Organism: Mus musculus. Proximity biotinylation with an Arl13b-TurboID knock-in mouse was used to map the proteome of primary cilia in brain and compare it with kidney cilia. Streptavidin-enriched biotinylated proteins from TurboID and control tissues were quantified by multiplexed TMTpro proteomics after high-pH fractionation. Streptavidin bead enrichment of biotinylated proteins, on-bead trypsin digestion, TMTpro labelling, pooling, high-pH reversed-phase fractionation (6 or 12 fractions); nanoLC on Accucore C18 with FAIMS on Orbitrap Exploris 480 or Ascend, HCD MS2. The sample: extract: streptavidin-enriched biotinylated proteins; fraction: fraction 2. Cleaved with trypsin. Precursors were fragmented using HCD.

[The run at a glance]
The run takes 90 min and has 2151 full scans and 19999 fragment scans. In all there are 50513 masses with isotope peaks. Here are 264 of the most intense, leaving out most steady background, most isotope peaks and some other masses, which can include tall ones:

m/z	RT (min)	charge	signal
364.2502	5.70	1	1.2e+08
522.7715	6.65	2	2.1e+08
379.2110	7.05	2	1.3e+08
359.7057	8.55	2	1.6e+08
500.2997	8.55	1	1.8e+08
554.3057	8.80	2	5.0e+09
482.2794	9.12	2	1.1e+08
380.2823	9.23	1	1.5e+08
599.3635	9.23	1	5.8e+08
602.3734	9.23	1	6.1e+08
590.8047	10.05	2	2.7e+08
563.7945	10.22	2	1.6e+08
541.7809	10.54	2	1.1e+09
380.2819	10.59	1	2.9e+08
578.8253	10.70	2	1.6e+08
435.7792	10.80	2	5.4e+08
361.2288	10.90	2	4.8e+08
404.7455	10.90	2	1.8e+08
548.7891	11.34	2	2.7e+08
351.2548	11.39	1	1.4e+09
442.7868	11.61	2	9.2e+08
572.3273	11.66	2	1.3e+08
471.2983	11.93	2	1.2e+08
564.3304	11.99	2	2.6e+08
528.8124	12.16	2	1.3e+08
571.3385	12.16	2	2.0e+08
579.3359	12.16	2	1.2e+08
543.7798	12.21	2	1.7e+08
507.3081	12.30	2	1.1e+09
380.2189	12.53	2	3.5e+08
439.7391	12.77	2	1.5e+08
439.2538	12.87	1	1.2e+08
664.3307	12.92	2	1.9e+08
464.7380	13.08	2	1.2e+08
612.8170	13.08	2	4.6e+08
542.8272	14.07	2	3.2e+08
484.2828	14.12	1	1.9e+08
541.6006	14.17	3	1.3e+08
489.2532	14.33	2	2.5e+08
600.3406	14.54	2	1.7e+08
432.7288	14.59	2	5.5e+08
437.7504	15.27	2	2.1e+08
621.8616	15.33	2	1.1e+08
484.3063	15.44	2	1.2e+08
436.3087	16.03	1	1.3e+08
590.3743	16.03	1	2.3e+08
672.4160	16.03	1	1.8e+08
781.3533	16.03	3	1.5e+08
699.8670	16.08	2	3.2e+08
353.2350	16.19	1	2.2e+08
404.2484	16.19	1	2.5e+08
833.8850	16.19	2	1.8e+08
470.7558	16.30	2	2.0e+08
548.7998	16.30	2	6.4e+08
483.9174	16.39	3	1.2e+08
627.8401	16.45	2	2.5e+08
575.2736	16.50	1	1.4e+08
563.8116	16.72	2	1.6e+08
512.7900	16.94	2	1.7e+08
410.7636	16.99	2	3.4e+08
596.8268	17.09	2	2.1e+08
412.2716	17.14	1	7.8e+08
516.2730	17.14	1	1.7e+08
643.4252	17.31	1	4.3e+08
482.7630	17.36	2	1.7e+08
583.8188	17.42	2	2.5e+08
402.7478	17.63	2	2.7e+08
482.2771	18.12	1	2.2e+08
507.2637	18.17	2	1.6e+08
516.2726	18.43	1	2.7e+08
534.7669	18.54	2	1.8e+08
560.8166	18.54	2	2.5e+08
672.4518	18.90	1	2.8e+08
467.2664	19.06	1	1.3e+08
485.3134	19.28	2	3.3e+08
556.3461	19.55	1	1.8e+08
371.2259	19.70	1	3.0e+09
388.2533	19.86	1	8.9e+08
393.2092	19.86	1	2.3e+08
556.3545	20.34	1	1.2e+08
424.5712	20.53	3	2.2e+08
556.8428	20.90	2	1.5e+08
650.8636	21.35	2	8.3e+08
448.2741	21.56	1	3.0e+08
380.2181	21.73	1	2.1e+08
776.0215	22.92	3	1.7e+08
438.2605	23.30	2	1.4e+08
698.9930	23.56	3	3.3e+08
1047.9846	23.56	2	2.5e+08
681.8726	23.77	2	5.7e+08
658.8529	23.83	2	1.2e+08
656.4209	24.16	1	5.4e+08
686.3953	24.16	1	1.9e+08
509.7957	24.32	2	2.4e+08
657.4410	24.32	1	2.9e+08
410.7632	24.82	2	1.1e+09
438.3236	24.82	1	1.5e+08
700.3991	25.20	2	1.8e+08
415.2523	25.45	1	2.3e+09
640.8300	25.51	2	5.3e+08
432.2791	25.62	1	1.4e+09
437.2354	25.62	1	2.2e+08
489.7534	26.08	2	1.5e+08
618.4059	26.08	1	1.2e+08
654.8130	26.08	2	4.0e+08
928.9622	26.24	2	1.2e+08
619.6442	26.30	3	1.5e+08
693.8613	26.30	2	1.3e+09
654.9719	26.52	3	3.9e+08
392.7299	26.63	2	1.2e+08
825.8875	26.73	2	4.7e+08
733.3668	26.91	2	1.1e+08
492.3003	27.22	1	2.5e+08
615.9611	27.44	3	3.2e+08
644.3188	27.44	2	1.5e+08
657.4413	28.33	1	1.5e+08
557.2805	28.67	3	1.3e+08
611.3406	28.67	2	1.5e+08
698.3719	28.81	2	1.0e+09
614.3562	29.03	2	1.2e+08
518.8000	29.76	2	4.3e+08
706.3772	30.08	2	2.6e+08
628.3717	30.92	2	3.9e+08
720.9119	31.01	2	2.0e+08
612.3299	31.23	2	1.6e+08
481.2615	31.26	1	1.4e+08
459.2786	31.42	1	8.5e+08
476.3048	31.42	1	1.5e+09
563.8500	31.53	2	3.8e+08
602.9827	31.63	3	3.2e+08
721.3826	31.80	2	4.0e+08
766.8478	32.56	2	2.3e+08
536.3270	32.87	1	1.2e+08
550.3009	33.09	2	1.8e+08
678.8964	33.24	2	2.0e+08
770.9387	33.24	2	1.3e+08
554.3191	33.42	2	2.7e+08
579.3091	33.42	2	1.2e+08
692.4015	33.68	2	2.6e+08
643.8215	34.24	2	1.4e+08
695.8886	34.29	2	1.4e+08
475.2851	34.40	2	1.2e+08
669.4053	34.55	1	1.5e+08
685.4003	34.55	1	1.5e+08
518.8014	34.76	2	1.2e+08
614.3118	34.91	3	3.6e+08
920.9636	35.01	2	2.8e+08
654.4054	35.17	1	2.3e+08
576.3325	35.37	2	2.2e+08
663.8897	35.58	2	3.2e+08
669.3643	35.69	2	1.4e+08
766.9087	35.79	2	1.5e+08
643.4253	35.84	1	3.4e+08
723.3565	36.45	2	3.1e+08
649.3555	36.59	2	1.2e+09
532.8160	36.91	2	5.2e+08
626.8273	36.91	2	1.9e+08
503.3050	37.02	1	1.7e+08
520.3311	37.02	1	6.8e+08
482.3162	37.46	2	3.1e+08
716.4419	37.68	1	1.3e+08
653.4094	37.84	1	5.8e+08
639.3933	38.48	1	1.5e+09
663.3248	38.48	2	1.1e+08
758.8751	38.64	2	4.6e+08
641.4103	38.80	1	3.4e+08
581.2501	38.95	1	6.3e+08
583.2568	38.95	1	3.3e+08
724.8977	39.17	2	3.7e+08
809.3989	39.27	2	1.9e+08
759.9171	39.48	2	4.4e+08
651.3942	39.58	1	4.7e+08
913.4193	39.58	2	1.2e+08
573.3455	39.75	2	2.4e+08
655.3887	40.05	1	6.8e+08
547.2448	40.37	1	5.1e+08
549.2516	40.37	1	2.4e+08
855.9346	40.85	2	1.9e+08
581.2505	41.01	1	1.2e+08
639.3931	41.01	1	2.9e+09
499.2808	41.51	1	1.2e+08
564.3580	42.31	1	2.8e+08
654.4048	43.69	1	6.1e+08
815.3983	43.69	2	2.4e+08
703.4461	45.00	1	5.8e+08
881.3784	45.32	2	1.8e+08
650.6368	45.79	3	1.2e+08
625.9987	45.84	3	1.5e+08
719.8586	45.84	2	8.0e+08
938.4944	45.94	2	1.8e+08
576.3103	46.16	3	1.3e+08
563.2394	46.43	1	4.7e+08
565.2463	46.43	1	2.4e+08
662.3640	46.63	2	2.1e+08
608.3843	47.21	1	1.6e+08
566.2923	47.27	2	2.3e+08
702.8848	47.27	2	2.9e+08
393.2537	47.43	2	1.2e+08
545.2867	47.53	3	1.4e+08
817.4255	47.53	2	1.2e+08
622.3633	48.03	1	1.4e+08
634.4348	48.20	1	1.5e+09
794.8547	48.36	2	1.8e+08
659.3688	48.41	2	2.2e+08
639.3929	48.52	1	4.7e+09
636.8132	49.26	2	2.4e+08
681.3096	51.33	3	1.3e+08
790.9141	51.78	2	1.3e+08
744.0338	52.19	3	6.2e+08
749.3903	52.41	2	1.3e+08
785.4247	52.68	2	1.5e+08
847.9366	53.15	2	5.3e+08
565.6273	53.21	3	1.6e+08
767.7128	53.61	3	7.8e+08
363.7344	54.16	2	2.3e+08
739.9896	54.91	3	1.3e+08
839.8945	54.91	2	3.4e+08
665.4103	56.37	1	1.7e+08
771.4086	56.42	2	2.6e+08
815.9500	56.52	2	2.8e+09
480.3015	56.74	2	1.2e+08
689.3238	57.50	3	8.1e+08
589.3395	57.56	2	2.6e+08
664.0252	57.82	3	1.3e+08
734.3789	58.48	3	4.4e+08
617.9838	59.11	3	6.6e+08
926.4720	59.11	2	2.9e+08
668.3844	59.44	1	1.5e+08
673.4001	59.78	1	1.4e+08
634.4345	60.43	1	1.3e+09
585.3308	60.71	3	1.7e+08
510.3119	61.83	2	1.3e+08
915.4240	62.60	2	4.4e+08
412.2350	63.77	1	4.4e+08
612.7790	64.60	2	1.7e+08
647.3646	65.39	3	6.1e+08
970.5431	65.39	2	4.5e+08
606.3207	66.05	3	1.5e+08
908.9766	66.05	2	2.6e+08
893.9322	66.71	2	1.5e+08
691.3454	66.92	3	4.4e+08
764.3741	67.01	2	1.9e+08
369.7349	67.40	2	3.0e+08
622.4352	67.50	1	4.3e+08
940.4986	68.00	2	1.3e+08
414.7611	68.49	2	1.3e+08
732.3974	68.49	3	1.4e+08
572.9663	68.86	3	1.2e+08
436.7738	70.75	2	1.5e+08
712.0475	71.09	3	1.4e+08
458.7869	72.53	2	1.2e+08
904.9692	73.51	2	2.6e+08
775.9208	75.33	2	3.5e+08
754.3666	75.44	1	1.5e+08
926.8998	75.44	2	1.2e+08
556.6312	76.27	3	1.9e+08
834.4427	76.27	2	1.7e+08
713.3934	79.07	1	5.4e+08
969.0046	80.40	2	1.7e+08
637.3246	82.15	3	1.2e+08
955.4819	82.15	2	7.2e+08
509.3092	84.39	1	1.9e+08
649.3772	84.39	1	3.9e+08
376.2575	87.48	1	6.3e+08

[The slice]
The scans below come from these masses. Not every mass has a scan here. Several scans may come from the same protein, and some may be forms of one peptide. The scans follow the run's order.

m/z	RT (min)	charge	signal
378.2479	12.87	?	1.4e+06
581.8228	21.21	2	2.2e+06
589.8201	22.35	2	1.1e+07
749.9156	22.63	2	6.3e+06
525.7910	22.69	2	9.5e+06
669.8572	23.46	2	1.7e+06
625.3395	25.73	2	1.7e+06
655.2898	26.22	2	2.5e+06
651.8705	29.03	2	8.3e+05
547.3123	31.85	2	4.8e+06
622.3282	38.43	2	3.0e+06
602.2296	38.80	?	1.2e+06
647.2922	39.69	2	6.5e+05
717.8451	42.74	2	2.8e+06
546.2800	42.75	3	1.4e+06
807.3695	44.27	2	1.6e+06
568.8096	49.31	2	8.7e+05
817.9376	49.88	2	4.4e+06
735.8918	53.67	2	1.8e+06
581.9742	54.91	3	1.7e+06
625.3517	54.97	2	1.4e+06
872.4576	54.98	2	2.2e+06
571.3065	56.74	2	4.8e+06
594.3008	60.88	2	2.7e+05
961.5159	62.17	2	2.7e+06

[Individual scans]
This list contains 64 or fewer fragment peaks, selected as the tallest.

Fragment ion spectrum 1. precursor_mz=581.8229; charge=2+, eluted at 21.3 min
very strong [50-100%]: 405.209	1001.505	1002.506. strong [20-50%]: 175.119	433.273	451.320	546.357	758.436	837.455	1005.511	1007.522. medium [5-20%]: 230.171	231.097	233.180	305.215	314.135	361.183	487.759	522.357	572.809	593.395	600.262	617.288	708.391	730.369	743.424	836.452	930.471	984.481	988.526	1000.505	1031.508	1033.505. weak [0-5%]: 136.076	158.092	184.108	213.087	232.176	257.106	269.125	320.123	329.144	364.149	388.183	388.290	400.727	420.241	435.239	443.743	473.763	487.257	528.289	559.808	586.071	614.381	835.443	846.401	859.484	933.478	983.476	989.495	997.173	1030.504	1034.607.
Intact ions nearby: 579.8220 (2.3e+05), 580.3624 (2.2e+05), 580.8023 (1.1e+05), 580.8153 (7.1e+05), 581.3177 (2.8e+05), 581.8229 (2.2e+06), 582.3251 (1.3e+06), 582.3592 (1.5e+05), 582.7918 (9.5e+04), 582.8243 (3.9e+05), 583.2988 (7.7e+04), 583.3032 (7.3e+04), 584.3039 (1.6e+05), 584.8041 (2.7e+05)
Peak labels: 175.119 -> y1, 405.209 -> y3, 617.288 -> y5, 730.369 -> y6, 433.273 -> b1, 546.357 -> b2, 758.436 -> b4, 859.484 -> b5, 988.526 -> b6, 158.092 -> y1-NH3, 388.183 -> y3-NH3, 600.262 -> y5-NH3, 314.135 -> internal-PDT, 305.215 -> intact tag
Interpretation: [+304.2071]-QLPDTER (fairly high)
Source protein: Protein Aster-B (Gramd1b, Q80TI0)

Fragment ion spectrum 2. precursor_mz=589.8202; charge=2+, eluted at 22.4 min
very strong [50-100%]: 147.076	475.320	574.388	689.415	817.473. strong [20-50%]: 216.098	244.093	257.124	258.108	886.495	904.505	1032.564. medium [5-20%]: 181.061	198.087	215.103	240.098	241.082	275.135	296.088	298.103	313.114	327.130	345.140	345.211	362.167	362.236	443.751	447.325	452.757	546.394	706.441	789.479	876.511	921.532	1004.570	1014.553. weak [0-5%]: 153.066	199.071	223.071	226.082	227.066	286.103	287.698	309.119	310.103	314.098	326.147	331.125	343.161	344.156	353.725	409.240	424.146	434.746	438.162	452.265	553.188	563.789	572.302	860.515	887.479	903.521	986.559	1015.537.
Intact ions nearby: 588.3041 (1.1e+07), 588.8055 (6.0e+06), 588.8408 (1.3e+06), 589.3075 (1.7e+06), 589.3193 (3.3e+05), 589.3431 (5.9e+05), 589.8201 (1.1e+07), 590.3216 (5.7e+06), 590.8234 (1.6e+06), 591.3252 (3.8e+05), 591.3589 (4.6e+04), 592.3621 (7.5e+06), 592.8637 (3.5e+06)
Peak labels: 147.076 -> y1, 275.135 -> y2, 362.167 -> y3, 362.236 -> b1, 475.320 -> b2, 574.388 -> b3, 689.415 -> b4, 817.473 -> b5, 904.505 -> b6, 1032.564 -> b7, 257.124 -> y2-H2O, 258.108 -> y2-NH3, 344.156 -> y3-H2O, 345.140 -> y3-NH3, 886.495 -> b6-H2O, 887.479 -> b6-NH3, 1014.553 -> b7-H2O, 1015.537 -> b7-NH3, 447.325 -> a2, 546.394 -> a3, 789.479 -> a5, 876.511 -> a6, 1004.570 -> a7, 198.087 -> internal-QS-H2O, 215.103 -> internal-VD, 216.098 -> internal-QS, 244.093 -> internal-DQ, 313.114 -> internal-DQS-H2O, 331.125 -> internal-DQS, 343.161 -> internal-VDQ
Interpretation: [+304.2071]-GIVDQSQQ (high)
Source protein: 14-3-3 protein zeta/delta (Ywhaz, P63101)

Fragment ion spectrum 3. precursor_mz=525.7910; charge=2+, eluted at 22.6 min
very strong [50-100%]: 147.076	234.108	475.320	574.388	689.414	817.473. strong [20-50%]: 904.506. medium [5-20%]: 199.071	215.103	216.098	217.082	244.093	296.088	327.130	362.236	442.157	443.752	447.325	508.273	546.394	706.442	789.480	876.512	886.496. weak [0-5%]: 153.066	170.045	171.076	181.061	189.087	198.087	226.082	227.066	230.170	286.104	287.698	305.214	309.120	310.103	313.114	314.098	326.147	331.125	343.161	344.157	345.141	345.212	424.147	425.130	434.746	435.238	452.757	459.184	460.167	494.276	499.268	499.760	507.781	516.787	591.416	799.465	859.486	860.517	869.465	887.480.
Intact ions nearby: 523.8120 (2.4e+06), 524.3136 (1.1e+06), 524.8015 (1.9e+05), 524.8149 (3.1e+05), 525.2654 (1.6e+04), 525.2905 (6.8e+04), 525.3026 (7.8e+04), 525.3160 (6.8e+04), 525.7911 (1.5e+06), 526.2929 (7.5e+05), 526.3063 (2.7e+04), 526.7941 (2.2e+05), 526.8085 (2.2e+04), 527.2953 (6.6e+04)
Against scan 2, this peptide measures about 128.06 Da lighter. Recurring here: scan 2's b1, b2, b3, b4, b5, b6 and y1. Moved by the same mass: scan 2's y3 to 234.108 (y2 here).
Peak labels: 147.076 -> y1, 234.108 -> y2, 362.236 -> b1, 475.320 -> b2, 574.388 -> b3, 689.414 -> b4, 817.473 -> b5, 904.506 -> b6, 216.098 -> y2-H2O, 217.082 -> y2-NH3, 344.157 -> y3-H2O, 345.141 -> y3-NH3, 459.184 -> y4-H2O, 460.167 -> y4-NH3, 799.465 -> b5-H2O, 886.496 -> b6-H2O, 887.480 -> b6-NH3, 447.325 -> a2, 546.394 -> a3, 789.480 -> a5, 876.512 -> a6, 516.787 -> parent-H2O++, 215.103 -> internal-VD, 244.093 -> internal-DQ, 313.114 -> internal-DQS-H2O, 331.125 -> internal-DQS, 343.161 -> internal-VDQ, 305.214 -> intact tag
Interpretation: [+304.2071]-GIVDQSQ (high)
Source protein: 14-3-3 protein zeta/delta (Ywhaz, P63101)

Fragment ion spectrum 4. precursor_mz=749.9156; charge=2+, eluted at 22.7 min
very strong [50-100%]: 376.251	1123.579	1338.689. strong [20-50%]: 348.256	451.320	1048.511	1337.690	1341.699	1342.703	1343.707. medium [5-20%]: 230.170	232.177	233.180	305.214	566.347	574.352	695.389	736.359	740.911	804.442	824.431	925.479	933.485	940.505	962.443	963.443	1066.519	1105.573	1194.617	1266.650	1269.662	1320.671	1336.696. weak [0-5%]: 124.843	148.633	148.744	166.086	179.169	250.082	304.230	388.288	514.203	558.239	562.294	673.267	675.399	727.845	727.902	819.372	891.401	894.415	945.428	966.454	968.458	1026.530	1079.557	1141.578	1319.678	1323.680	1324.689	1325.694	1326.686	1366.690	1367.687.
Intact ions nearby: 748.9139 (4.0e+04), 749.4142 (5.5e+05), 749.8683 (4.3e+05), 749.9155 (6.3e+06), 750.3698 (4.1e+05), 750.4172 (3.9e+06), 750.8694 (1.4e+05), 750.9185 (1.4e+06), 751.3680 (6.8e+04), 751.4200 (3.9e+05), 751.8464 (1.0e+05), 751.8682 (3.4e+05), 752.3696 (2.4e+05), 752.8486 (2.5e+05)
Peak labels: 451.320 -> y1, 566.347 -> y2, 695.389 -> y3, 824.431 -> y4, 925.479 -> y5, 1026.530 -> y6, 1123.579 -> y7, 562.294 -> y7++, 376.251 -> b1, 574.352 -> b3, 675.399 -> b4, 804.442 -> b5, 933.485 -> b6, 1048.511 -> b7, 1105.573 -> y7-H2O, 348.256 -> a1, 740.911 -> parent-H2O++, 558.239 -> internal-PTTEE, 673.267 -> internal-PTTEED, 305.214 -> intact tag
Interpretation: [+304.2071]-APTTEEDK[+304.2071] (high)
Source protein: Eukaryotic translation initiation factor 3 subunit C (Eif3c, Q8R1B4)

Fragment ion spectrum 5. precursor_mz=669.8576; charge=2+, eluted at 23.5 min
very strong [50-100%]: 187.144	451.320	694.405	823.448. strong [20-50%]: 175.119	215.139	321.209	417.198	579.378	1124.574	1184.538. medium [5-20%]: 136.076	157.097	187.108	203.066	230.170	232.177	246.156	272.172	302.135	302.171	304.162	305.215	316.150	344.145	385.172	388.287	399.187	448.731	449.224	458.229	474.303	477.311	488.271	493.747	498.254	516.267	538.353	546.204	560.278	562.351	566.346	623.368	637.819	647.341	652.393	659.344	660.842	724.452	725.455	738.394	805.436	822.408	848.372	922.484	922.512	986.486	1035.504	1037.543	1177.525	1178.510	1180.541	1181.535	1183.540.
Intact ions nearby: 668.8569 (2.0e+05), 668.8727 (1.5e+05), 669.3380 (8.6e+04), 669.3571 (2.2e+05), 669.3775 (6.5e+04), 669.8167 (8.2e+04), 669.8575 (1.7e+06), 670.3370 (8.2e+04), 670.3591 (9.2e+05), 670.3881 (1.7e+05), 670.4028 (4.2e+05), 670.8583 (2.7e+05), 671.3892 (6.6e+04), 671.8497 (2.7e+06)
Peak labels: 451.320 -> y1, 579.378 -> y2, 694.405 -> y3, 823.448 -> y4, 922.512 -> y5, 1037.543 -> y6, 1124.574 -> y7, 215.139 -> b2, 302.171 -> b3, 417.198 -> b4, 516.267 -> b5, 562.351 -> y2-NH3, 805.436 -> y4-H2O, 399.187 -> b4-H2O, 498.254 -> b5-H2O, 187.144 -> a2, 488.271 -> a5, 203.066 -> internal-SD, 302.135 -> internal-SDV, 316.150 -> internal-LSD, 344.145 -> internal-DVE, 305.215 -> intact tag
Interpretation: TLSDVEDQK[+304.2071] (high)
Source protein: E3 ubiquitin-protein ligase UBR4 (Ubr4, A2AN08)

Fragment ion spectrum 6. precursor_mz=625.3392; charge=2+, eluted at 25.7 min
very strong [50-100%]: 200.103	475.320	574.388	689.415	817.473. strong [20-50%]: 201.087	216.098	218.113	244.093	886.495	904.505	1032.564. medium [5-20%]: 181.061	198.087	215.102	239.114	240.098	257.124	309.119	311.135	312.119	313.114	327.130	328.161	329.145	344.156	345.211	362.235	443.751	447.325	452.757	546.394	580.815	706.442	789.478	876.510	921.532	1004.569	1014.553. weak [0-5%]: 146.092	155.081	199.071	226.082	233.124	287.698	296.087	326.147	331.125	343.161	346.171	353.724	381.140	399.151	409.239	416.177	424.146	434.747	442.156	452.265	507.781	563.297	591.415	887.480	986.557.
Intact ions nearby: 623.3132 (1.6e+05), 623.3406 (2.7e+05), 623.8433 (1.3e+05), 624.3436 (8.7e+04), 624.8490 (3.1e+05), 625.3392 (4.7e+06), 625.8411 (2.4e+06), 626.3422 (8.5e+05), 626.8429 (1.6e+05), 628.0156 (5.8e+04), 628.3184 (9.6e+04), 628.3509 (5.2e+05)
Relative to scan 2, the neutral mass is about 71.04 Da heavier. Shared peaks include that scan's b1, b2, b3, b4, b5, b6 and b7. Shifted by that mass: scan 2's y1 to 218.113 (y2 here), y2 to 346.171 (y3 here).
Peak labels: 218.113 -> y2, 346.171 -> y3, 362.235 -> b1, 475.320 -> b2, 574.388 -> b3, 689.415 -> b4, 817.473 -> b5, 904.505 -> b6, 1032.564 -> b7, 200.103 -> y2-H2O, 201.087 -> y2-NH3, 328.161 -> y3-H2O, 329.145 -> y3-NH3, 416.177 -> y4-NH3, 886.495 -> b6-H2O, 887.480 -> b6-NH3, 1014.553 -> b7-H2O, 447.325 -> a2, 546.394 -> a3, 789.478 -> a5, 876.510 -> a6, 1004.569 -> a7, 198.087 -> internal-QS-H2O, 215.102 -> internal-VD, 216.098 -> internal-QS, 244.093 -> internal-DQ, 257.124 -> internal-QQ, 313.114 -> internal-DQS-H2O, 326.147 -> internal-QSQ-H2O, 331.125 -> internal-DQS, 343.161 -> internal-VDQ, 344.156 -> internal-QSQ
Interpretation: [+304.2071]-GIVDQSQQA (high)
Source protein: 14-3-3 protein zeta/delta (Ywhaz, P63101)

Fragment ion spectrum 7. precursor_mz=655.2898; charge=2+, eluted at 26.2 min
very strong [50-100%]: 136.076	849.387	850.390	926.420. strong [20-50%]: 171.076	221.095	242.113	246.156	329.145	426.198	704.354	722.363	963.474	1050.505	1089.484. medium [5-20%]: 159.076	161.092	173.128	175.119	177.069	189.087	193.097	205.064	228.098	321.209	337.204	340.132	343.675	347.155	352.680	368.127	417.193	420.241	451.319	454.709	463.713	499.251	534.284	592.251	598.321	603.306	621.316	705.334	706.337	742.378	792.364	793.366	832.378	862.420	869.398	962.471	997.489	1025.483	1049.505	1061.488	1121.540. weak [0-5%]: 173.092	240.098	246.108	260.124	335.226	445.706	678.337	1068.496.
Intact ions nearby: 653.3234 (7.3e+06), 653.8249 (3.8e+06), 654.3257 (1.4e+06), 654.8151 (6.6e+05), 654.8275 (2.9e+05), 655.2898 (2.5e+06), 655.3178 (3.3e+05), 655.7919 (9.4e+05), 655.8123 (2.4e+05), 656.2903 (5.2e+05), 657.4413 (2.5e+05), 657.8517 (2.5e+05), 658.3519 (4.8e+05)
Peak labels: 221.095 -> y2, 420.241 -> b1, 534.284 -> b2, 621.316 -> b3, 722.363 -> b4, 869.398 -> b5, 926.420 -> b6, 1089.484 -> b7, 603.306 -> b3-H2O, 704.354 -> b4-H2O, 705.334 -> b4-NH3, 862.420 -> b6-CH4SO, 1025.483 -> b7-CH4SO, 1061.488 -> a7, 368.127 -> internal-M[+15.9949]GY, 136.076 -> immonium Y
Interpretation: [+304.2071]-DNSTM[+15.9949]GYMA (high)
Source protein: Heat shock protein HSP 90-alpha (Hsp90aa1, P07901)

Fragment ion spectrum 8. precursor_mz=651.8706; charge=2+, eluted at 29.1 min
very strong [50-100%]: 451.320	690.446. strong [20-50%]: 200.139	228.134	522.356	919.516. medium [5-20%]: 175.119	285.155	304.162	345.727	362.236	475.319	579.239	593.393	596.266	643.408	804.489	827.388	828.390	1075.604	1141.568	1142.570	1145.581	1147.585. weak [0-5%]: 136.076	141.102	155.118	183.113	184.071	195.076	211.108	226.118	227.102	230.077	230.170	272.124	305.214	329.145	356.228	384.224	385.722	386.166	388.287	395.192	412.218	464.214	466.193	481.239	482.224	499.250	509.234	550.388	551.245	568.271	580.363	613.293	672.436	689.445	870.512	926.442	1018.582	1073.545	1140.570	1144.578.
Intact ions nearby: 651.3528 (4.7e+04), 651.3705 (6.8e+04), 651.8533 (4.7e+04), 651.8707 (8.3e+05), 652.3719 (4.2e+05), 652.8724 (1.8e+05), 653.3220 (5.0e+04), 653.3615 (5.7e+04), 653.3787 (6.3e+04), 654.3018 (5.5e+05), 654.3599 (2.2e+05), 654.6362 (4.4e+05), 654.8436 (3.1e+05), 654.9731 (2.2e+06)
Peak labels: 451.320 -> y1, 522.356 -> y2, 593.393 -> y3, 690.446 -> y4, 804.489 -> y5, 919.516 -> y6, 1018.582 -> y7, 1075.604 -> y8, 228.134 -> b2, 285.155 -> b3, 384.224 -> b4, 499.250 -> b5, 613.293 -> b6, 672.436 -> y4-H2O, 211.108 -> b2-NH3, 481.239 -> b5-H2O, 482.224 -> b5-NH3, 596.266 -> b6-NH3, 200.139 -> a2, 356.228 -> a4, 230.077 -> internal-DN, 272.124 -> internal-GVD, 329.145 -> internal-VDN, 386.166 -> internal-GVDN, 305.214 -> intact tag
Interpretation: NIGVDNPAAK[+304.2071] (high)
Source protein: T-complex protein 1 subunit beta (Cct2, P80314)

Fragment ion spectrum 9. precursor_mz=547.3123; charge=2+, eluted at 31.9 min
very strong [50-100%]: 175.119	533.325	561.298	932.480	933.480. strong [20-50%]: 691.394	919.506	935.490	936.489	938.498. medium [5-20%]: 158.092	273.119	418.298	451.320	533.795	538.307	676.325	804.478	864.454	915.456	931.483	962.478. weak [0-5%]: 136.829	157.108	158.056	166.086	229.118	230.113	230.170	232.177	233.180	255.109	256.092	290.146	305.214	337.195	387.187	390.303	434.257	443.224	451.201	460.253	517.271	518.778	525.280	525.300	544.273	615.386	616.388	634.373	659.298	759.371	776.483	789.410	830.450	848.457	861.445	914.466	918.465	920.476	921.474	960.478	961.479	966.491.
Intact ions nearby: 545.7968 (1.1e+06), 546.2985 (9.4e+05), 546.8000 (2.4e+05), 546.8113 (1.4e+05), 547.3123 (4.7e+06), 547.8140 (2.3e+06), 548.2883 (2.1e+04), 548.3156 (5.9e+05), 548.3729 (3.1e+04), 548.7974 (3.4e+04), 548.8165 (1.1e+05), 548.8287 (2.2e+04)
Peak labels: 175.119 -> y1, 290.146 -> y2, 460.253 -> y4, 561.298 -> y5, 676.325 -> y6, 418.298 -> b1, 533.325 -> b2, 634.373 -> b3, 691.394 -> b4, 804.478 -> b5, 919.506 -> b6, 157.108 -> y1-H2O, 158.092 -> y1-NH3, 273.119 -> y2-NH3, 443.224 -> y4-NH3, 544.273 -> y5-NH3, 659.298 -> y6-NH3, 390.303 -> a1, 776.483 -> a5, 538.307 -> parent-H2O++, 229.118 -> internal-ID, 387.187 -> internal-DTGI, 305.214 -> intact tag
Interpretation: [+304.2071]-LDTGIDR (high)
Source protein: Exocyst complex component 5 (Exoc5, Q3TPX4)

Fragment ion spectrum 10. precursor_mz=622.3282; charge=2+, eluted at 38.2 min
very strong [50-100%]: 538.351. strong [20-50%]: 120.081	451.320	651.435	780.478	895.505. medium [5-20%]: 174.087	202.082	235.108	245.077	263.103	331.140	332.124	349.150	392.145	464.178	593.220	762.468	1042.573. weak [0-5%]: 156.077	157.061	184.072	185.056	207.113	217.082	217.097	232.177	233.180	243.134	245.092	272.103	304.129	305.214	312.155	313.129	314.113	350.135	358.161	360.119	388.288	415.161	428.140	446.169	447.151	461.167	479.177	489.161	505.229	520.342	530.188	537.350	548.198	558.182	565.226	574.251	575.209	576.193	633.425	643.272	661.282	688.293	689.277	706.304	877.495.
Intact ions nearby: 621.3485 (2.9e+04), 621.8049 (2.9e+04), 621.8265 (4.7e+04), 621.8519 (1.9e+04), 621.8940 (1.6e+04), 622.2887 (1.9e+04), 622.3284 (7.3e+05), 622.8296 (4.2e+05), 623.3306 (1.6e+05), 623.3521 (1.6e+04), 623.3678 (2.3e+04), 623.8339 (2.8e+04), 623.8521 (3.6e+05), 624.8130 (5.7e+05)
Peak labels: 451.320 -> y1, 538.351 -> y2, 651.435 -> y3, 780.478 -> y4, 895.505 -> y5, 1042.573 -> y6, 202.082 -> b2, 349.150 -> b3, 464.178 -> b4, 593.220 -> b5, 706.304 -> b6, 520.342 -> y2-H2O, 633.425 -> y3-H2O, 762.468 -> y4-H2O, 877.495 -> y5-H2O, 184.072 -> b2-H2O, 185.056 -> b2-NH3, 331.140 -> b3-H2O, 332.124 -> b3-NH3, 446.169 -> b4-H2O, 447.151 -> b4-NH3, 575.209 -> b5-H2O, 576.193 -> b5-NH3, 688.293 -> b6-H2O, 689.277 -> b6-NH3, 174.087 -> a2, 565.226 -> a5, 207.113 -> internal-SF-CO, 217.082 -> internal-DE-CO, 217.097 -> internal-SF-H2O, 235.108 -> internal-SF, 243.134 -> internal-EL, 245.077 -> internal-DE, 263.103 -> internal-FD, 350.135 -> internal-SFD, 358.161 -> internal-DEL, 392.145 -> internal-FDE, 479.177 -> internal-SFDE, 505.229 -> internal-FDEL, 120.081 -> immonium F, 305.214 -> intact tag
Interpretation: NSFDELSK[+304.2071] (high)
Source protein: E3 ubiquitin-protein ligase UBR4 (Ubr4, A2AN08)

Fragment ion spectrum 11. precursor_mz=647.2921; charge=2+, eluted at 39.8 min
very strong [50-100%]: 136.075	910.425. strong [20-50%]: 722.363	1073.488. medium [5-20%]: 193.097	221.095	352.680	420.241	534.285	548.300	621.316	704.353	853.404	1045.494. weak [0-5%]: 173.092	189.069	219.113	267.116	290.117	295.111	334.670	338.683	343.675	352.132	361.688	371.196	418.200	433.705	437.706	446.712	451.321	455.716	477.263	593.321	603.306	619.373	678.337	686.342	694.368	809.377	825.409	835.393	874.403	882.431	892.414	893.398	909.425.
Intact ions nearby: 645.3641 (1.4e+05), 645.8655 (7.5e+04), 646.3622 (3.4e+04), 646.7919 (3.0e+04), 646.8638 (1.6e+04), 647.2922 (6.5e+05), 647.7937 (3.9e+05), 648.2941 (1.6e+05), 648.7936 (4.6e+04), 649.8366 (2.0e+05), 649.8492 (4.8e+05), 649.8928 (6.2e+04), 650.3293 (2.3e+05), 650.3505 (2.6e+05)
Against scan 7, the neutral mass is about 16.00 Da lighter. The peaks in common include scan 7's b1, b2, b3, b4 and y2. Shifted by that mass: that scan's b5 to 853.404, b6 to 910.425, b7 to 1073.488.
Peak labels: 221.095 -> y2, 420.241 -> b1, 534.285 -> b2, 621.316 -> b3, 722.363 -> b4, 853.404 -> b5, 910.425 -> b6, 1073.488 -> b7, 603.306 -> b3-H2O, 704.353 -> b4-H2O, 835.393 -> b5-H2O, 892.414 -> b6-H2O, 893.398 -> b6-NH3, 593.321 -> a3, 694.368 -> a4, 825.409 -> a5, 882.431 -> a6, 1045.494 -> a7, 189.069 -> internal-MG, 267.116 -> internal-YM-CO, 290.117 -> internal-TMG, 295.111 -> internal-YM, 352.132 -> internal-MGY, 136.075 -> immonium Y
Interpretation: [+304.2071]-DNSTMGYMA (high)
Source protein: Heat shock protein HSP 90-alpha (Hsp90aa1, P07901)

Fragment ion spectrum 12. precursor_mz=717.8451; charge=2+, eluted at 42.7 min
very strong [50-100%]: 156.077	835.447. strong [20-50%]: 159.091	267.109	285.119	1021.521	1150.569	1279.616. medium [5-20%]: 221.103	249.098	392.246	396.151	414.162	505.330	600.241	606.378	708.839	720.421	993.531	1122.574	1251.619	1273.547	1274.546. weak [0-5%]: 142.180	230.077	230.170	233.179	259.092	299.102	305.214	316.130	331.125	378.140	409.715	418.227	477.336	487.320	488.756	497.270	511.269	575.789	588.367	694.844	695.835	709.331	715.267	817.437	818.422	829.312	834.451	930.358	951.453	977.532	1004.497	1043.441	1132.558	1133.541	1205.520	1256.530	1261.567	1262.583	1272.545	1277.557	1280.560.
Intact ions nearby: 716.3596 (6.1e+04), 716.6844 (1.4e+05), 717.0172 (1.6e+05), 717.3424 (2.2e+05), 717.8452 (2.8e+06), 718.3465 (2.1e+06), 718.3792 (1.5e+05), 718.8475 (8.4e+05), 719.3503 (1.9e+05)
Peak labels: 156.077 -> y1, 285.119 -> y2, 414.162 -> y3, 600.241 -> y4, 715.267 -> y5, 829.312 -> y6, 930.358 -> y7, 1043.441 -> y8, 392.246 -> b1, 505.330 -> b2, 606.378 -> b3, 720.421 -> b4, 835.447 -> b5, 1021.521 -> b6, 1150.569 -> b7, 1279.616 -> b8, 267.109 -> y2-H2O, 396.151 -> y3-H2O, 487.320 -> b2-H2O, 588.367 -> b3-H2O, 817.437 -> b5-H2O, 818.422 -> b5-NH3, 1004.497 -> b6-NH3, 1132.558 -> b7-H2O, 1133.541 -> b7-NH3, 1262.583 -> b8-NH3, 477.336 -> a2, 993.531 -> a6, 1122.574 -> a7, 1251.619 -> a8, 708.839 -> parent-H2O++, 709.331 -> parent-NH3++, 230.077 -> internal-ND, 259.092 -> internal-EE, 316.130 -> internal-WE, 331.125 -> internal-TND, 159.091 -> immonium W, 305.214 -> intact tag
Interpretation: [+304.2071]-SLTNDWEEH (high)
Source protein: Heat shock protein HSP 90-alpha (Hsp90aa1, P07901)

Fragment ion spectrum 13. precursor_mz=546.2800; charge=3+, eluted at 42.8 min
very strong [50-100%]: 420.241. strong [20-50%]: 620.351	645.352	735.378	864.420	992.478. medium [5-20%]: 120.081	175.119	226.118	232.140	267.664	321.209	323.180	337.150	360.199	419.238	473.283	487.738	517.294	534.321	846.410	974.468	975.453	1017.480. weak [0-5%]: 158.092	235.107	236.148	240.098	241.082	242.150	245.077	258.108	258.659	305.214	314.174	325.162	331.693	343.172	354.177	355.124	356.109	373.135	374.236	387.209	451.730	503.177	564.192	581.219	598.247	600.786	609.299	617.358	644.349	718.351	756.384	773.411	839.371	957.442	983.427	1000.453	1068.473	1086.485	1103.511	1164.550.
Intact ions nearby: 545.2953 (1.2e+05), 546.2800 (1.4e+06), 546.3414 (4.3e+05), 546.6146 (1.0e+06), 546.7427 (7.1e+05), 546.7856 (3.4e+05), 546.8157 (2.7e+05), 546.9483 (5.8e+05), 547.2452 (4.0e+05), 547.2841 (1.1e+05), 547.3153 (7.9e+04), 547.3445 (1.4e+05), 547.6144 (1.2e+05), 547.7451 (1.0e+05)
Peak labels: 175.119 -> y1, 232.140 -> y2, 360.199 -> y3, 473.283 -> y4, 620.351 -> y5, 735.378 -> y6, 864.420 -> y7, 992.478 -> y8, 609.299 -> y10++, 420.241 -> b1, 517.294 -> b2, 645.352 -> b3, 773.411 -> b4, 1017.480 -> b6, 1164.550 -> b7, 158.092 -> y1-NH3, 343.172 -> y3-NH3, 718.351 -> y6-NH3, 846.410 -> y7-H2O, 974.468 -> y8-H2O, 975.453 -> y8-NH3, 487.738 -> y8-H2O++, 1103.511 -> y9-NH3, 600.786 -> y10-NH3++, 756.384 -> b4-NH3, 1000.453 -> b6-NH3, 617.358 -> a3, 226.118 -> internal-PQ, 240.098 -> internal-QE-H2O, 242.150 -> internal-LQ, 245.077 -> internal-ED, 258.108 -> internal-QE, 354.177 -> internal-PQQ, 355.124 -> internal-QED-H2O, 373.135 -> internal-QED, 598.247 -> internal-PQQED, 120.081 -> immonium F, 305.214 -> intact tag
Interpretation: [+304.2071]-DPQQEDFLQGR (high)
Source protein: E3 ubiquitin-protein ligase UBR4 (Ubr4, A2AN08)

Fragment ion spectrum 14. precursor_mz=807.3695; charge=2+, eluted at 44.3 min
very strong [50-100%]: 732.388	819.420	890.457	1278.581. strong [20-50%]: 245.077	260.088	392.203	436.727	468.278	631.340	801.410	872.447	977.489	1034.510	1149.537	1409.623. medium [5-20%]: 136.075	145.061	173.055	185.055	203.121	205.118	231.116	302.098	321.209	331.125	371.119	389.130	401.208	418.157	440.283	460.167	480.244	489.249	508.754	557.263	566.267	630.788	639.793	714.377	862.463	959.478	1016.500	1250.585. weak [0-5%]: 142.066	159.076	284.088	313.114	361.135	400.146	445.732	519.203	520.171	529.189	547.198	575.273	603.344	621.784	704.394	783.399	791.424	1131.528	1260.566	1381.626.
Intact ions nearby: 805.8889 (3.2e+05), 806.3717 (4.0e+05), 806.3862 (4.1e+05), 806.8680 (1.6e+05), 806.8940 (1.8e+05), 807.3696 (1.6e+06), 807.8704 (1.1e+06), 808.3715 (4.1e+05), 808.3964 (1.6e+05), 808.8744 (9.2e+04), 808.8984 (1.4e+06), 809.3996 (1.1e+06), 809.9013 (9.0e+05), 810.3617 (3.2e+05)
Peak labels: 205.118 -> y2, 468.278 -> b1, 631.340 -> b2, 732.388 -> b3, 819.420 -> b4, 890.457 -> b5, 977.489 -> b6, 1034.510 -> b7, 1149.537 -> b8, 1278.581 -> b9, 1409.623 -> b10, 714.377 -> b3-H2O, 801.410 -> b4-H2O, 872.447 -> b5-H2O, 959.478 -> b6-H2O, 1016.500 -> b7-H2O, 1131.528 -> b8-H2O, 1260.566 -> b9-H2O, 440.283 -> a1, 603.344 -> a2, 704.394 -> a3, 791.424 -> a4, 862.463 -> a5, 1250.585 -> a9, 1381.626 -> a10, 145.061 -> internal-SG, 159.076 -> internal-SA, 173.055 -> internal-GD, 203.121 -> internal-MV-CO, 231.116 -> internal-MV, 245.077 -> internal-DE, 260.088 -> internal-SGD, 284.088 -> internal-GDE-H2O, 302.098 -> internal-GDE, 331.125 -> internal-ASGD, 389.130 -> internal-SGDE, 136.075 -> immonium Y
Interpretation: [+304.2071]-YYTSASGDEMVS (high)
Source protein: Heat shock protein HSP 90-alpha (Hsp90aa1, P07901)

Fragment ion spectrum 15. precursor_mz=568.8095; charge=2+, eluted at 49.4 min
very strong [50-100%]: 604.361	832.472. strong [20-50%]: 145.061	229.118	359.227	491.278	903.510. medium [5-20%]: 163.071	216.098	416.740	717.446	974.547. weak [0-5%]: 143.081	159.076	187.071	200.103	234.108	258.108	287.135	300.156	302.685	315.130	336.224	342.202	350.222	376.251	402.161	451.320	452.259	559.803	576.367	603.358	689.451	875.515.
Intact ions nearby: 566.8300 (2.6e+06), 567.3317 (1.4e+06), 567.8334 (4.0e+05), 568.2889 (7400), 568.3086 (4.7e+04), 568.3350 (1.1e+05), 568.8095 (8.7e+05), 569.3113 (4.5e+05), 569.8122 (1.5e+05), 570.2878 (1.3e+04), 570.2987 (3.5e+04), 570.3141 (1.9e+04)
Peak labels: 163.071 -> y2, 234.108 -> y3, 376.251 -> b1, 491.278 -> b2, 604.361 -> b3, 717.446 -> b4, 832.472 -> b5, 903.510 -> b6, 974.547 -> b7, 145.061 -> y2-H2O, 216.098 -> y3-H2O, 287.135 -> y4-H2O, 402.161 -> y5-H2O, 576.367 -> a3, 689.451 -> a4, 875.515 -> a6, 559.803 -> parent-H2O++, 143.081 -> internal-AA, 159.076 -> internal-DA-CO, 187.071 -> internal-DA, 200.103 -> internal-AAG, 229.118 -> internal-DL, 258.108 -> internal-DAA, 300.156 -> internal-IDA, 315.130 -> internal-DAAG, 342.202 -> internal-DLI
Interpretation: [+304.2071]-ADLIDAAGS (high)
Source protein: HECT domain E3 ubiquitin protein ligase 4 (Hectd4, E9Q2E4)

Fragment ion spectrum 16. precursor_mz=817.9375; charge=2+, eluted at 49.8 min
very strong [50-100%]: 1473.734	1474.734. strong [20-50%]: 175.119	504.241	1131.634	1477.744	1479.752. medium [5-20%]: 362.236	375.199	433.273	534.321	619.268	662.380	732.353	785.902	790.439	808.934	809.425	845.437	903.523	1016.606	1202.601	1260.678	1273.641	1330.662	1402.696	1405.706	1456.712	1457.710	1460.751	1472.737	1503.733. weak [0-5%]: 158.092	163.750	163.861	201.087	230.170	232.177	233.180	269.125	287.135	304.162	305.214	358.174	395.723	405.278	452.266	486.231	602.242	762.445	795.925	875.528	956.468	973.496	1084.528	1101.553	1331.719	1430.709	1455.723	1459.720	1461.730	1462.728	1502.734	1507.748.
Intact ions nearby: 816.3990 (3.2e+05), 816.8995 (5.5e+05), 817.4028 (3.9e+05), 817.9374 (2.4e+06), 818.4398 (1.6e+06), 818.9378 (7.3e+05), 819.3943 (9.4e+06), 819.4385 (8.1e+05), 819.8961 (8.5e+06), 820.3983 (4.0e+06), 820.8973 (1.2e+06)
Peak labels: 175.119 -> y1, 304.162 -> y2, 375.199 -> y3, 504.241 -> y4, 619.268 -> y5, 732.353 -> y6, 845.437 -> y7, 973.496 -> y8, 1101.553 -> y9, 1202.601 -> y10, 1273.641 -> y11, 362.236 -> b1, 433.273 -> b2, 534.321 -> b3, 662.380 -> b4, 790.439 -> b5, 903.523 -> b6, 1016.606 -> b7, 1131.634 -> b8, 1260.678 -> b9, 1331.719 -> b10, 1460.751 -> b11, 158.092 -> y1-NH3, 287.135 -> y2-NH3, 358.174 -> y3-NH3, 486.231 -> y4-H2O, 602.242 -> y5-NH3, 956.468 -> y8-NH3, 1084.528 -> y9-NH3, 405.278 -> a2, 762.445 -> a5, 875.528 -> a6, 808.934 -> parent-H2O++, 809.425 -> parent-NH3++, 201.087 -> internal-EA, 305.214 -> intact tag
Interpretation: [+304.2071]-GATQQILDEAER (high)
Source protein: T-complex protein 1 subunit beta (Cct2, P80314)

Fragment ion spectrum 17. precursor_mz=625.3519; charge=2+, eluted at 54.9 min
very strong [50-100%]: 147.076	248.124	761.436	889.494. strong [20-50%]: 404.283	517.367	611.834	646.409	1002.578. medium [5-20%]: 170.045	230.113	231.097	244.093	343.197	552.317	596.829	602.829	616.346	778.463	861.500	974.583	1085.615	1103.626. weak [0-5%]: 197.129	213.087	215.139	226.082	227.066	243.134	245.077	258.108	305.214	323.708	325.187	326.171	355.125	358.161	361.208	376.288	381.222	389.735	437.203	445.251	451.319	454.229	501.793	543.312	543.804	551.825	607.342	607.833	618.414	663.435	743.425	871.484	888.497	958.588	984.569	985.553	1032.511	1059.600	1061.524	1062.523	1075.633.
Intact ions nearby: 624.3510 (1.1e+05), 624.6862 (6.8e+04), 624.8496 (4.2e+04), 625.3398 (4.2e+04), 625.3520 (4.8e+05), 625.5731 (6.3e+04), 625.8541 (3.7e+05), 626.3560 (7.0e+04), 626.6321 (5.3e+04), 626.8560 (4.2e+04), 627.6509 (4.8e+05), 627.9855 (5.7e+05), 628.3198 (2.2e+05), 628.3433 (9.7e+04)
Peak labels: 147.076 -> y1, 248.124 -> y2, 361.208 -> y3, 404.283 -> b1, 517.367 -> b2, 646.409 -> b3, 761.436 -> b4, 889.494 -> b5, 1002.578 -> b6, 1103.626 -> b7, 230.113 -> y2-H2O, 231.097 -> y2-NH3, 343.197 -> y3-H2O, 743.425 -> b4-H2O, 871.484 -> b5-H2O, 984.569 -> b6-H2O, 985.553 -> b6-NH3, 1085.615 -> b7-H2O, 376.288 -> a1, 618.414 -> a3, 861.500 -> a5, 974.583 -> a6, 1075.633 -> a7, 616.346 -> parent-H2O++, 197.129 -> internal-LT-H2O, 215.139 -> internal-LT, 227.066 -> internal-ED-H2O, 243.134 -> internal-LE, 244.093 -> internal-DQ, 245.077 -> internal-ED, 358.161 -> internal-LED, 305.214 -> intact tag
Interpretation: [+304.2071]-VLEDQLTQ (high)
Source protein: HECT domain E3 ubiquitin protein ligase 4 (Hectd4, E9Q2E4)

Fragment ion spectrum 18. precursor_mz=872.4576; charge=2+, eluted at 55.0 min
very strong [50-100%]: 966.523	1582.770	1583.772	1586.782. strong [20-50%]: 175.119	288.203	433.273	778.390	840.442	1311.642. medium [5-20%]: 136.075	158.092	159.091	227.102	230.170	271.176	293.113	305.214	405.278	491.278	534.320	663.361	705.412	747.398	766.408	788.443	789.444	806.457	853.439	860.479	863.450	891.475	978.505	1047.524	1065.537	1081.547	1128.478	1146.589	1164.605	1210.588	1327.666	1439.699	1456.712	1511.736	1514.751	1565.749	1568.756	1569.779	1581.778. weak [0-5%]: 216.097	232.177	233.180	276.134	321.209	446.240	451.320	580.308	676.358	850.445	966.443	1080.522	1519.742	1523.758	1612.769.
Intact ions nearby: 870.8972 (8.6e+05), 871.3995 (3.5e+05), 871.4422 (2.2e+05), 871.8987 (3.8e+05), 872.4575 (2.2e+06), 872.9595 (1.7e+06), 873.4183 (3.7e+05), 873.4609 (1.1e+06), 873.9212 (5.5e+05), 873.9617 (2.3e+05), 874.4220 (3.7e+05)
Peak labels: 175.119 -> y1, 288.203 -> y2, 580.308 -> y4, 766.408 -> y6, 853.439 -> y7, 966.523 -> y8, 1081.547 -> y9, 1210.588 -> y10, 1311.642 -> y11, 433.273 -> b1, 534.320 -> b2, 663.361 -> b3, 778.390 -> b4, 891.475 -> b5, 978.505 -> b6, 1065.537 -> b7, 1164.605 -> b8, 1327.666 -> b9, 1456.712 -> b10, 158.092 -> y1-NH3, 271.176 -> y2-NH3, 1047.524 -> b7-H2O, 1146.589 -> b8-H2O, 405.278 -> a1, 863.450 -> parent-H2O++, 293.113 -> internal-YE, 136.075 -> immonium Y, 305.214 -> intact tag
Interpretation: [+304.2071]-QTEDISSVYEIR (high)
Source protein: Calcium/calmodulin-dependent protein kinase type 1B (Pnck, Q9QYK9)

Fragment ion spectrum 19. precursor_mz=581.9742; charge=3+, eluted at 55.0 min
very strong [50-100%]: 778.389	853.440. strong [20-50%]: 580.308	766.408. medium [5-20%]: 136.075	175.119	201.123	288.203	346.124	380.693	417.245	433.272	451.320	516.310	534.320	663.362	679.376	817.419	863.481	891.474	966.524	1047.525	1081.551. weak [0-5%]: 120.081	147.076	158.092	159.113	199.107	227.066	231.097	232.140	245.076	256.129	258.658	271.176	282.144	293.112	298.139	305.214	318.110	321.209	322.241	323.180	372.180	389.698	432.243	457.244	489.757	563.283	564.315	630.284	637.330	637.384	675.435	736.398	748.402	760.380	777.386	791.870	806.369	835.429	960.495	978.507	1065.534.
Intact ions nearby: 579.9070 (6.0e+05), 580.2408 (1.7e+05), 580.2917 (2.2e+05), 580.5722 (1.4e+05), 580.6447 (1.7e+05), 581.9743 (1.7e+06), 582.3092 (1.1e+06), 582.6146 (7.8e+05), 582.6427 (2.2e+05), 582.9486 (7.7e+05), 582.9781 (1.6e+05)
Same neutral mass as scan 18, in a different charge state and at about the same time. The peaks in common include scan 18's b7, y1, y2, y4, y6, y7, y8 and y9.
Peak labels: 175.119 -> y1, 288.203 -> y2, 417.245 -> y3, 580.308 -> y4, 679.376 -> y5, 766.408 -> y6, 853.440 -> y7, 966.524 -> y8, 1081.551 -> y9, 433.272 -> b1, 534.320 -> b2, 663.362 -> b3, 778.389 -> b4, 891.474 -> b5, 978.507 -> b6, 1065.534 -> b7, 158.092 -> y1-NH3, 271.176 -> y2-NH3, 563.283 -> y4-NH3, 282.144 -> y4-NH3++, 748.402 -> y6-H2O, 835.429 -> y7-H2O, 516.310 -> b2-H2O, 760.380 -> b4-H2O, 960.495 -> b6-H2O, 1047.525 -> b7-H2O, 863.481 -> a5, 201.123 -> internal-IS, 227.066 -> internal-ED-H2O, 231.097 -> internal-TE, 245.076 -> internal-ED, 293.112 -> internal-YE, 346.124 -> internal-TED, 136.075 -> immonium Y, 305.214 -> intact tag
Interpretation: [+304.2071]-QTEDISSVYEIR (high)
Source protein: Calcium/calmodulin-dependent protein kinase type 1B (Pnck, Q9QYK9)

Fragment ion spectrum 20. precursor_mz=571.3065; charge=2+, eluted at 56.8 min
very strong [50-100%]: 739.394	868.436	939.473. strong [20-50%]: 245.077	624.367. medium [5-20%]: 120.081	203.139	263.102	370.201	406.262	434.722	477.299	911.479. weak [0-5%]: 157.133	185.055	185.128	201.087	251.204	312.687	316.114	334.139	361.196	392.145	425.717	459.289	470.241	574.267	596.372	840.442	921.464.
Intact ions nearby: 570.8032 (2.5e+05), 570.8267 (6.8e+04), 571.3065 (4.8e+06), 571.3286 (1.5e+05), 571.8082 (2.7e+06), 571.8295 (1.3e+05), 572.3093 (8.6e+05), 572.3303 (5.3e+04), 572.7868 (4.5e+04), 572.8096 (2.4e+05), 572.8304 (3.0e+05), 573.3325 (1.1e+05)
Peak labels: 203.139 -> y2, 406.262 -> b1, 477.299 -> b2, 624.367 -> b3, 739.394 -> b4, 868.436 -> b5, 939.473 -> b6, 185.128 -> y2-H2O, 459.289 -> b2-H2O, 921.464 -> b6-H2O, 596.372 -> a3, 840.442 -> a5, 911.479 -> a6, 201.087 -> internal-EA, 245.077 -> internal-DE, 263.102 -> internal-FD, 316.114 -> internal-DEA, 334.139 -> internal-AFD, 392.145 -> internal-FDE, 120.081 -> immonium F
Interpretation: [+304.2071]-TAFDEAIA (high)
Source protein: 14-3-3 protein zeta/delta (Ywhaz, P63101) (or a close relative)

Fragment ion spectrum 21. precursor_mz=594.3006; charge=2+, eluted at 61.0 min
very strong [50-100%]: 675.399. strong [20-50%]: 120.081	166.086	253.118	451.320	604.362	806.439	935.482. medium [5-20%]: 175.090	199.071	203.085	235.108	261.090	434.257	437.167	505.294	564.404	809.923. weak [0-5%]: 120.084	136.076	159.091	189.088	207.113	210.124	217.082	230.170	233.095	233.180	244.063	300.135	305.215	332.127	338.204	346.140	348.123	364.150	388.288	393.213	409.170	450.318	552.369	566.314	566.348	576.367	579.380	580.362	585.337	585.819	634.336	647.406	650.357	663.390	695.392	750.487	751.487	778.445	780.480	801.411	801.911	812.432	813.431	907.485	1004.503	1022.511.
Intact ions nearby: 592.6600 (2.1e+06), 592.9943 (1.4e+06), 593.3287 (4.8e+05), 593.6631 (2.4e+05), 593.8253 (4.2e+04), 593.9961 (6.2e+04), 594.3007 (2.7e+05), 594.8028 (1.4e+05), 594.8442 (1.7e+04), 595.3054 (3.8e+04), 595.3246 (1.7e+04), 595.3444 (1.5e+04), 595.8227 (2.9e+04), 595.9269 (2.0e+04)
Peak labels: 166.086 -> y1, 253.118 -> y2, 434.257 -> b1, 505.294 -> b2, 604.362 -> b3, 675.399 -> b4, 806.439 -> b5, 935.482 -> b6, 1022.511 -> b7, 235.108 -> y2-H2O, 364.150 -> y3-H2O, 1004.503 -> b7-H2O, 576.367 -> a3, 647.406 -> a4, 778.445 -> a5, 907.485 -> a6, 175.090 -> internal-AM-CO, 189.088 -> internal-ES-CO, 199.071 -> internal-ES-H2O, 203.085 -> internal-AM, 217.082 -> internal-ES, 233.095 -> internal-ME-CO, 261.090 -> internal-ME, 332.127 -> internal-AME, 348.123 -> internal-MES, 120.081 -> immonium F, 305.215 -> intact tag
Interpretation: [+304.2071]-EAVAMESF (high)
Source protein: T-complex protein 1 subunit beta (Cct2, P80314)

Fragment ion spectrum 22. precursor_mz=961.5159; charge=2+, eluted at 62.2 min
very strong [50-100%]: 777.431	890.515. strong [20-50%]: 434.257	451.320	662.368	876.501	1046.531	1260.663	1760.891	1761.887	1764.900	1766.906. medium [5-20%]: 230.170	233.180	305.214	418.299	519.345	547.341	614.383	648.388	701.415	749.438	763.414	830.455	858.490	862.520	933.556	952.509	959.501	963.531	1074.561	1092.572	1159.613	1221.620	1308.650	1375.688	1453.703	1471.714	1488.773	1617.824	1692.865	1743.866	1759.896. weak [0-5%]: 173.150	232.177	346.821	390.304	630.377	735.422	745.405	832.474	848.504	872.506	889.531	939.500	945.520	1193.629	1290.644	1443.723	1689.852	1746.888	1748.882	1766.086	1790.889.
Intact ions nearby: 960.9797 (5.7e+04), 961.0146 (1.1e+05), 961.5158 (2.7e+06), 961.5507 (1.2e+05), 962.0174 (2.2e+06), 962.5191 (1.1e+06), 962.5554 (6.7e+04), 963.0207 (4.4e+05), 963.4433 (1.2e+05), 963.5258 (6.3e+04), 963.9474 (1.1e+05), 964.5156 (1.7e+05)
Peak labels: 451.320 -> y1, 614.383 -> y2, 701.415 -> y3, 830.455 -> y4, 959.501 -> y5, 1046.531 -> y6, 1159.613 -> y7, 1260.663 -> y8, 1375.688 -> y9, 1488.773 -> y10, 434.257 -> b1, 547.341 -> b2, 662.368 -> b3, 763.414 -> b4, 876.501 -> b5, 963.531 -> b6, 1092.572 -> b7, 1221.620 -> b8, 1308.650 -> b9, 1471.714 -> b10, 745.405 -> b4-H2O, 858.490 -> b5-H2O, 945.520 -> b6-H2O, 1074.561 -> b7-H2O, 1290.644 -> b9-H2O, 1453.703 -> b10-H2O, 519.345 -> a2, 735.422 -> a4, 848.504 -> a5, 1443.723 -> a10, 952.509 -> parent-H2O++, 305.214 -> intact tag
Interpretation: [+304.2071]-ELDTLSEESYK[+304.2071] (high)
Source protein: 14-3-3 protein zeta/delta (Ywhaz, P63101) (or a close relative)

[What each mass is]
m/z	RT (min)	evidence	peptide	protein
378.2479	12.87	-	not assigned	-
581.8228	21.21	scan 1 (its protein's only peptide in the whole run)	[+304.2071]-QLPDTER	Gramd1b (rests on one peptide)
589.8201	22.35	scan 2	[+304.2071]-GIVDQSQQ	Ywhaz
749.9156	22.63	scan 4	[+304.2071]-APTTEEDK[+304.2071]	Eif3c
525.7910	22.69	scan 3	[+304.2071]-GIVDQSQ	Ywhaz
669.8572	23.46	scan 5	TLSDVEDQK[+304.2071]	Ubr4
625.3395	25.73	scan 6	[+304.2071]-GIVDQSQQA	Ywhaz
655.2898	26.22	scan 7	[+304.2071]-DNSTM[+15.9949]GYMA	Hsp90aa1
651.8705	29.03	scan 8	NIGVDNPAAK[+304.2071]	Cct2
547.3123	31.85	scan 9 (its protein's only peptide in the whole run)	[+304.2071]-LDTGIDR	Exoc5 (rests on one peptide)
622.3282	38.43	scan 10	NSFDELSK[+304.2071]	Ubr4
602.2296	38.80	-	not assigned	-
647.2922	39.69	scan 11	[+304.2071]-DNSTMGYMA	Hsp90aa1
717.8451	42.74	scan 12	[+304.2071]-SLTNDWEEH	Hsp90aa1
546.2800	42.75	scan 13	[+304.2071]-DPQQEDFLQGR	Ubr4
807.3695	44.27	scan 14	[+304.2071]-YYTSASGDEMVS	Hsp90aa1
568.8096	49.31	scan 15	[+304.2071]-ADLIDAAGS	Hectd4
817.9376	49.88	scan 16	[+304.2071]-GATQQILDEAER	Cct2
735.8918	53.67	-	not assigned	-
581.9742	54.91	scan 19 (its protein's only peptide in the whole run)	[+304.2071]-QTEDISSVYEIR	Pnck (rests on one peptide)
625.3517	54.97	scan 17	[+304.2071]-VLEDQLTQ	Hectd4
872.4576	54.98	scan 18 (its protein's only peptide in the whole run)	[+304.2071]-QTEDISSVYEIR	Pnck (rests on one peptide)
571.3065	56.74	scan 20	[+304.2071]-TAFDEAIA	Ywhaz (or a close relative)
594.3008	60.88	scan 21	[+304.2071]-EAVAMESF	Cct2
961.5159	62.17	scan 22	[+304.2071]-ELDTLSEESYK[+304.2071]	Ywhaz (or a close relative)

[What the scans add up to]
- Scans 2, 3, 6, 20 and 22: 5 peptides of 14-3-3 protein zeta/delta (Ywhaz, P63101). These scans cover residues 140-148 and 194-212 of its 245 residues. 2 of the peptides could also come from a close relative.
- Scans 5, 10 and 13: 3 peptides of E3 ubiquitin-protein ligase UBR4 (Ubr4, A2AN08). These scans cover residues 166-174, 3806-3813 and 4353-4363 of its 5180 residues.
- Scans 7, 11, 12 and 14: 3 peptides of Heat shock protein HSP 90-alpha (Hsp90aa1, P07901). These scans cover residues 316-324, 466-477 and 622-630 of its 733 residues.
- Scans 8, 16 and 21: 3 peptides of T-complex protein 1 subunit beta (Cct2, P80314). These scans cover residues 73-82, 377-388 and 432-439 of its 535 residues.
- Scans 15 and 17: 2 peptides of HECT domain E3 ubiquitin protein ligase 4 (Hectd4, E9Q2E4). These scans cover residues 584-592 and 3731-3738 of its 4418 residues.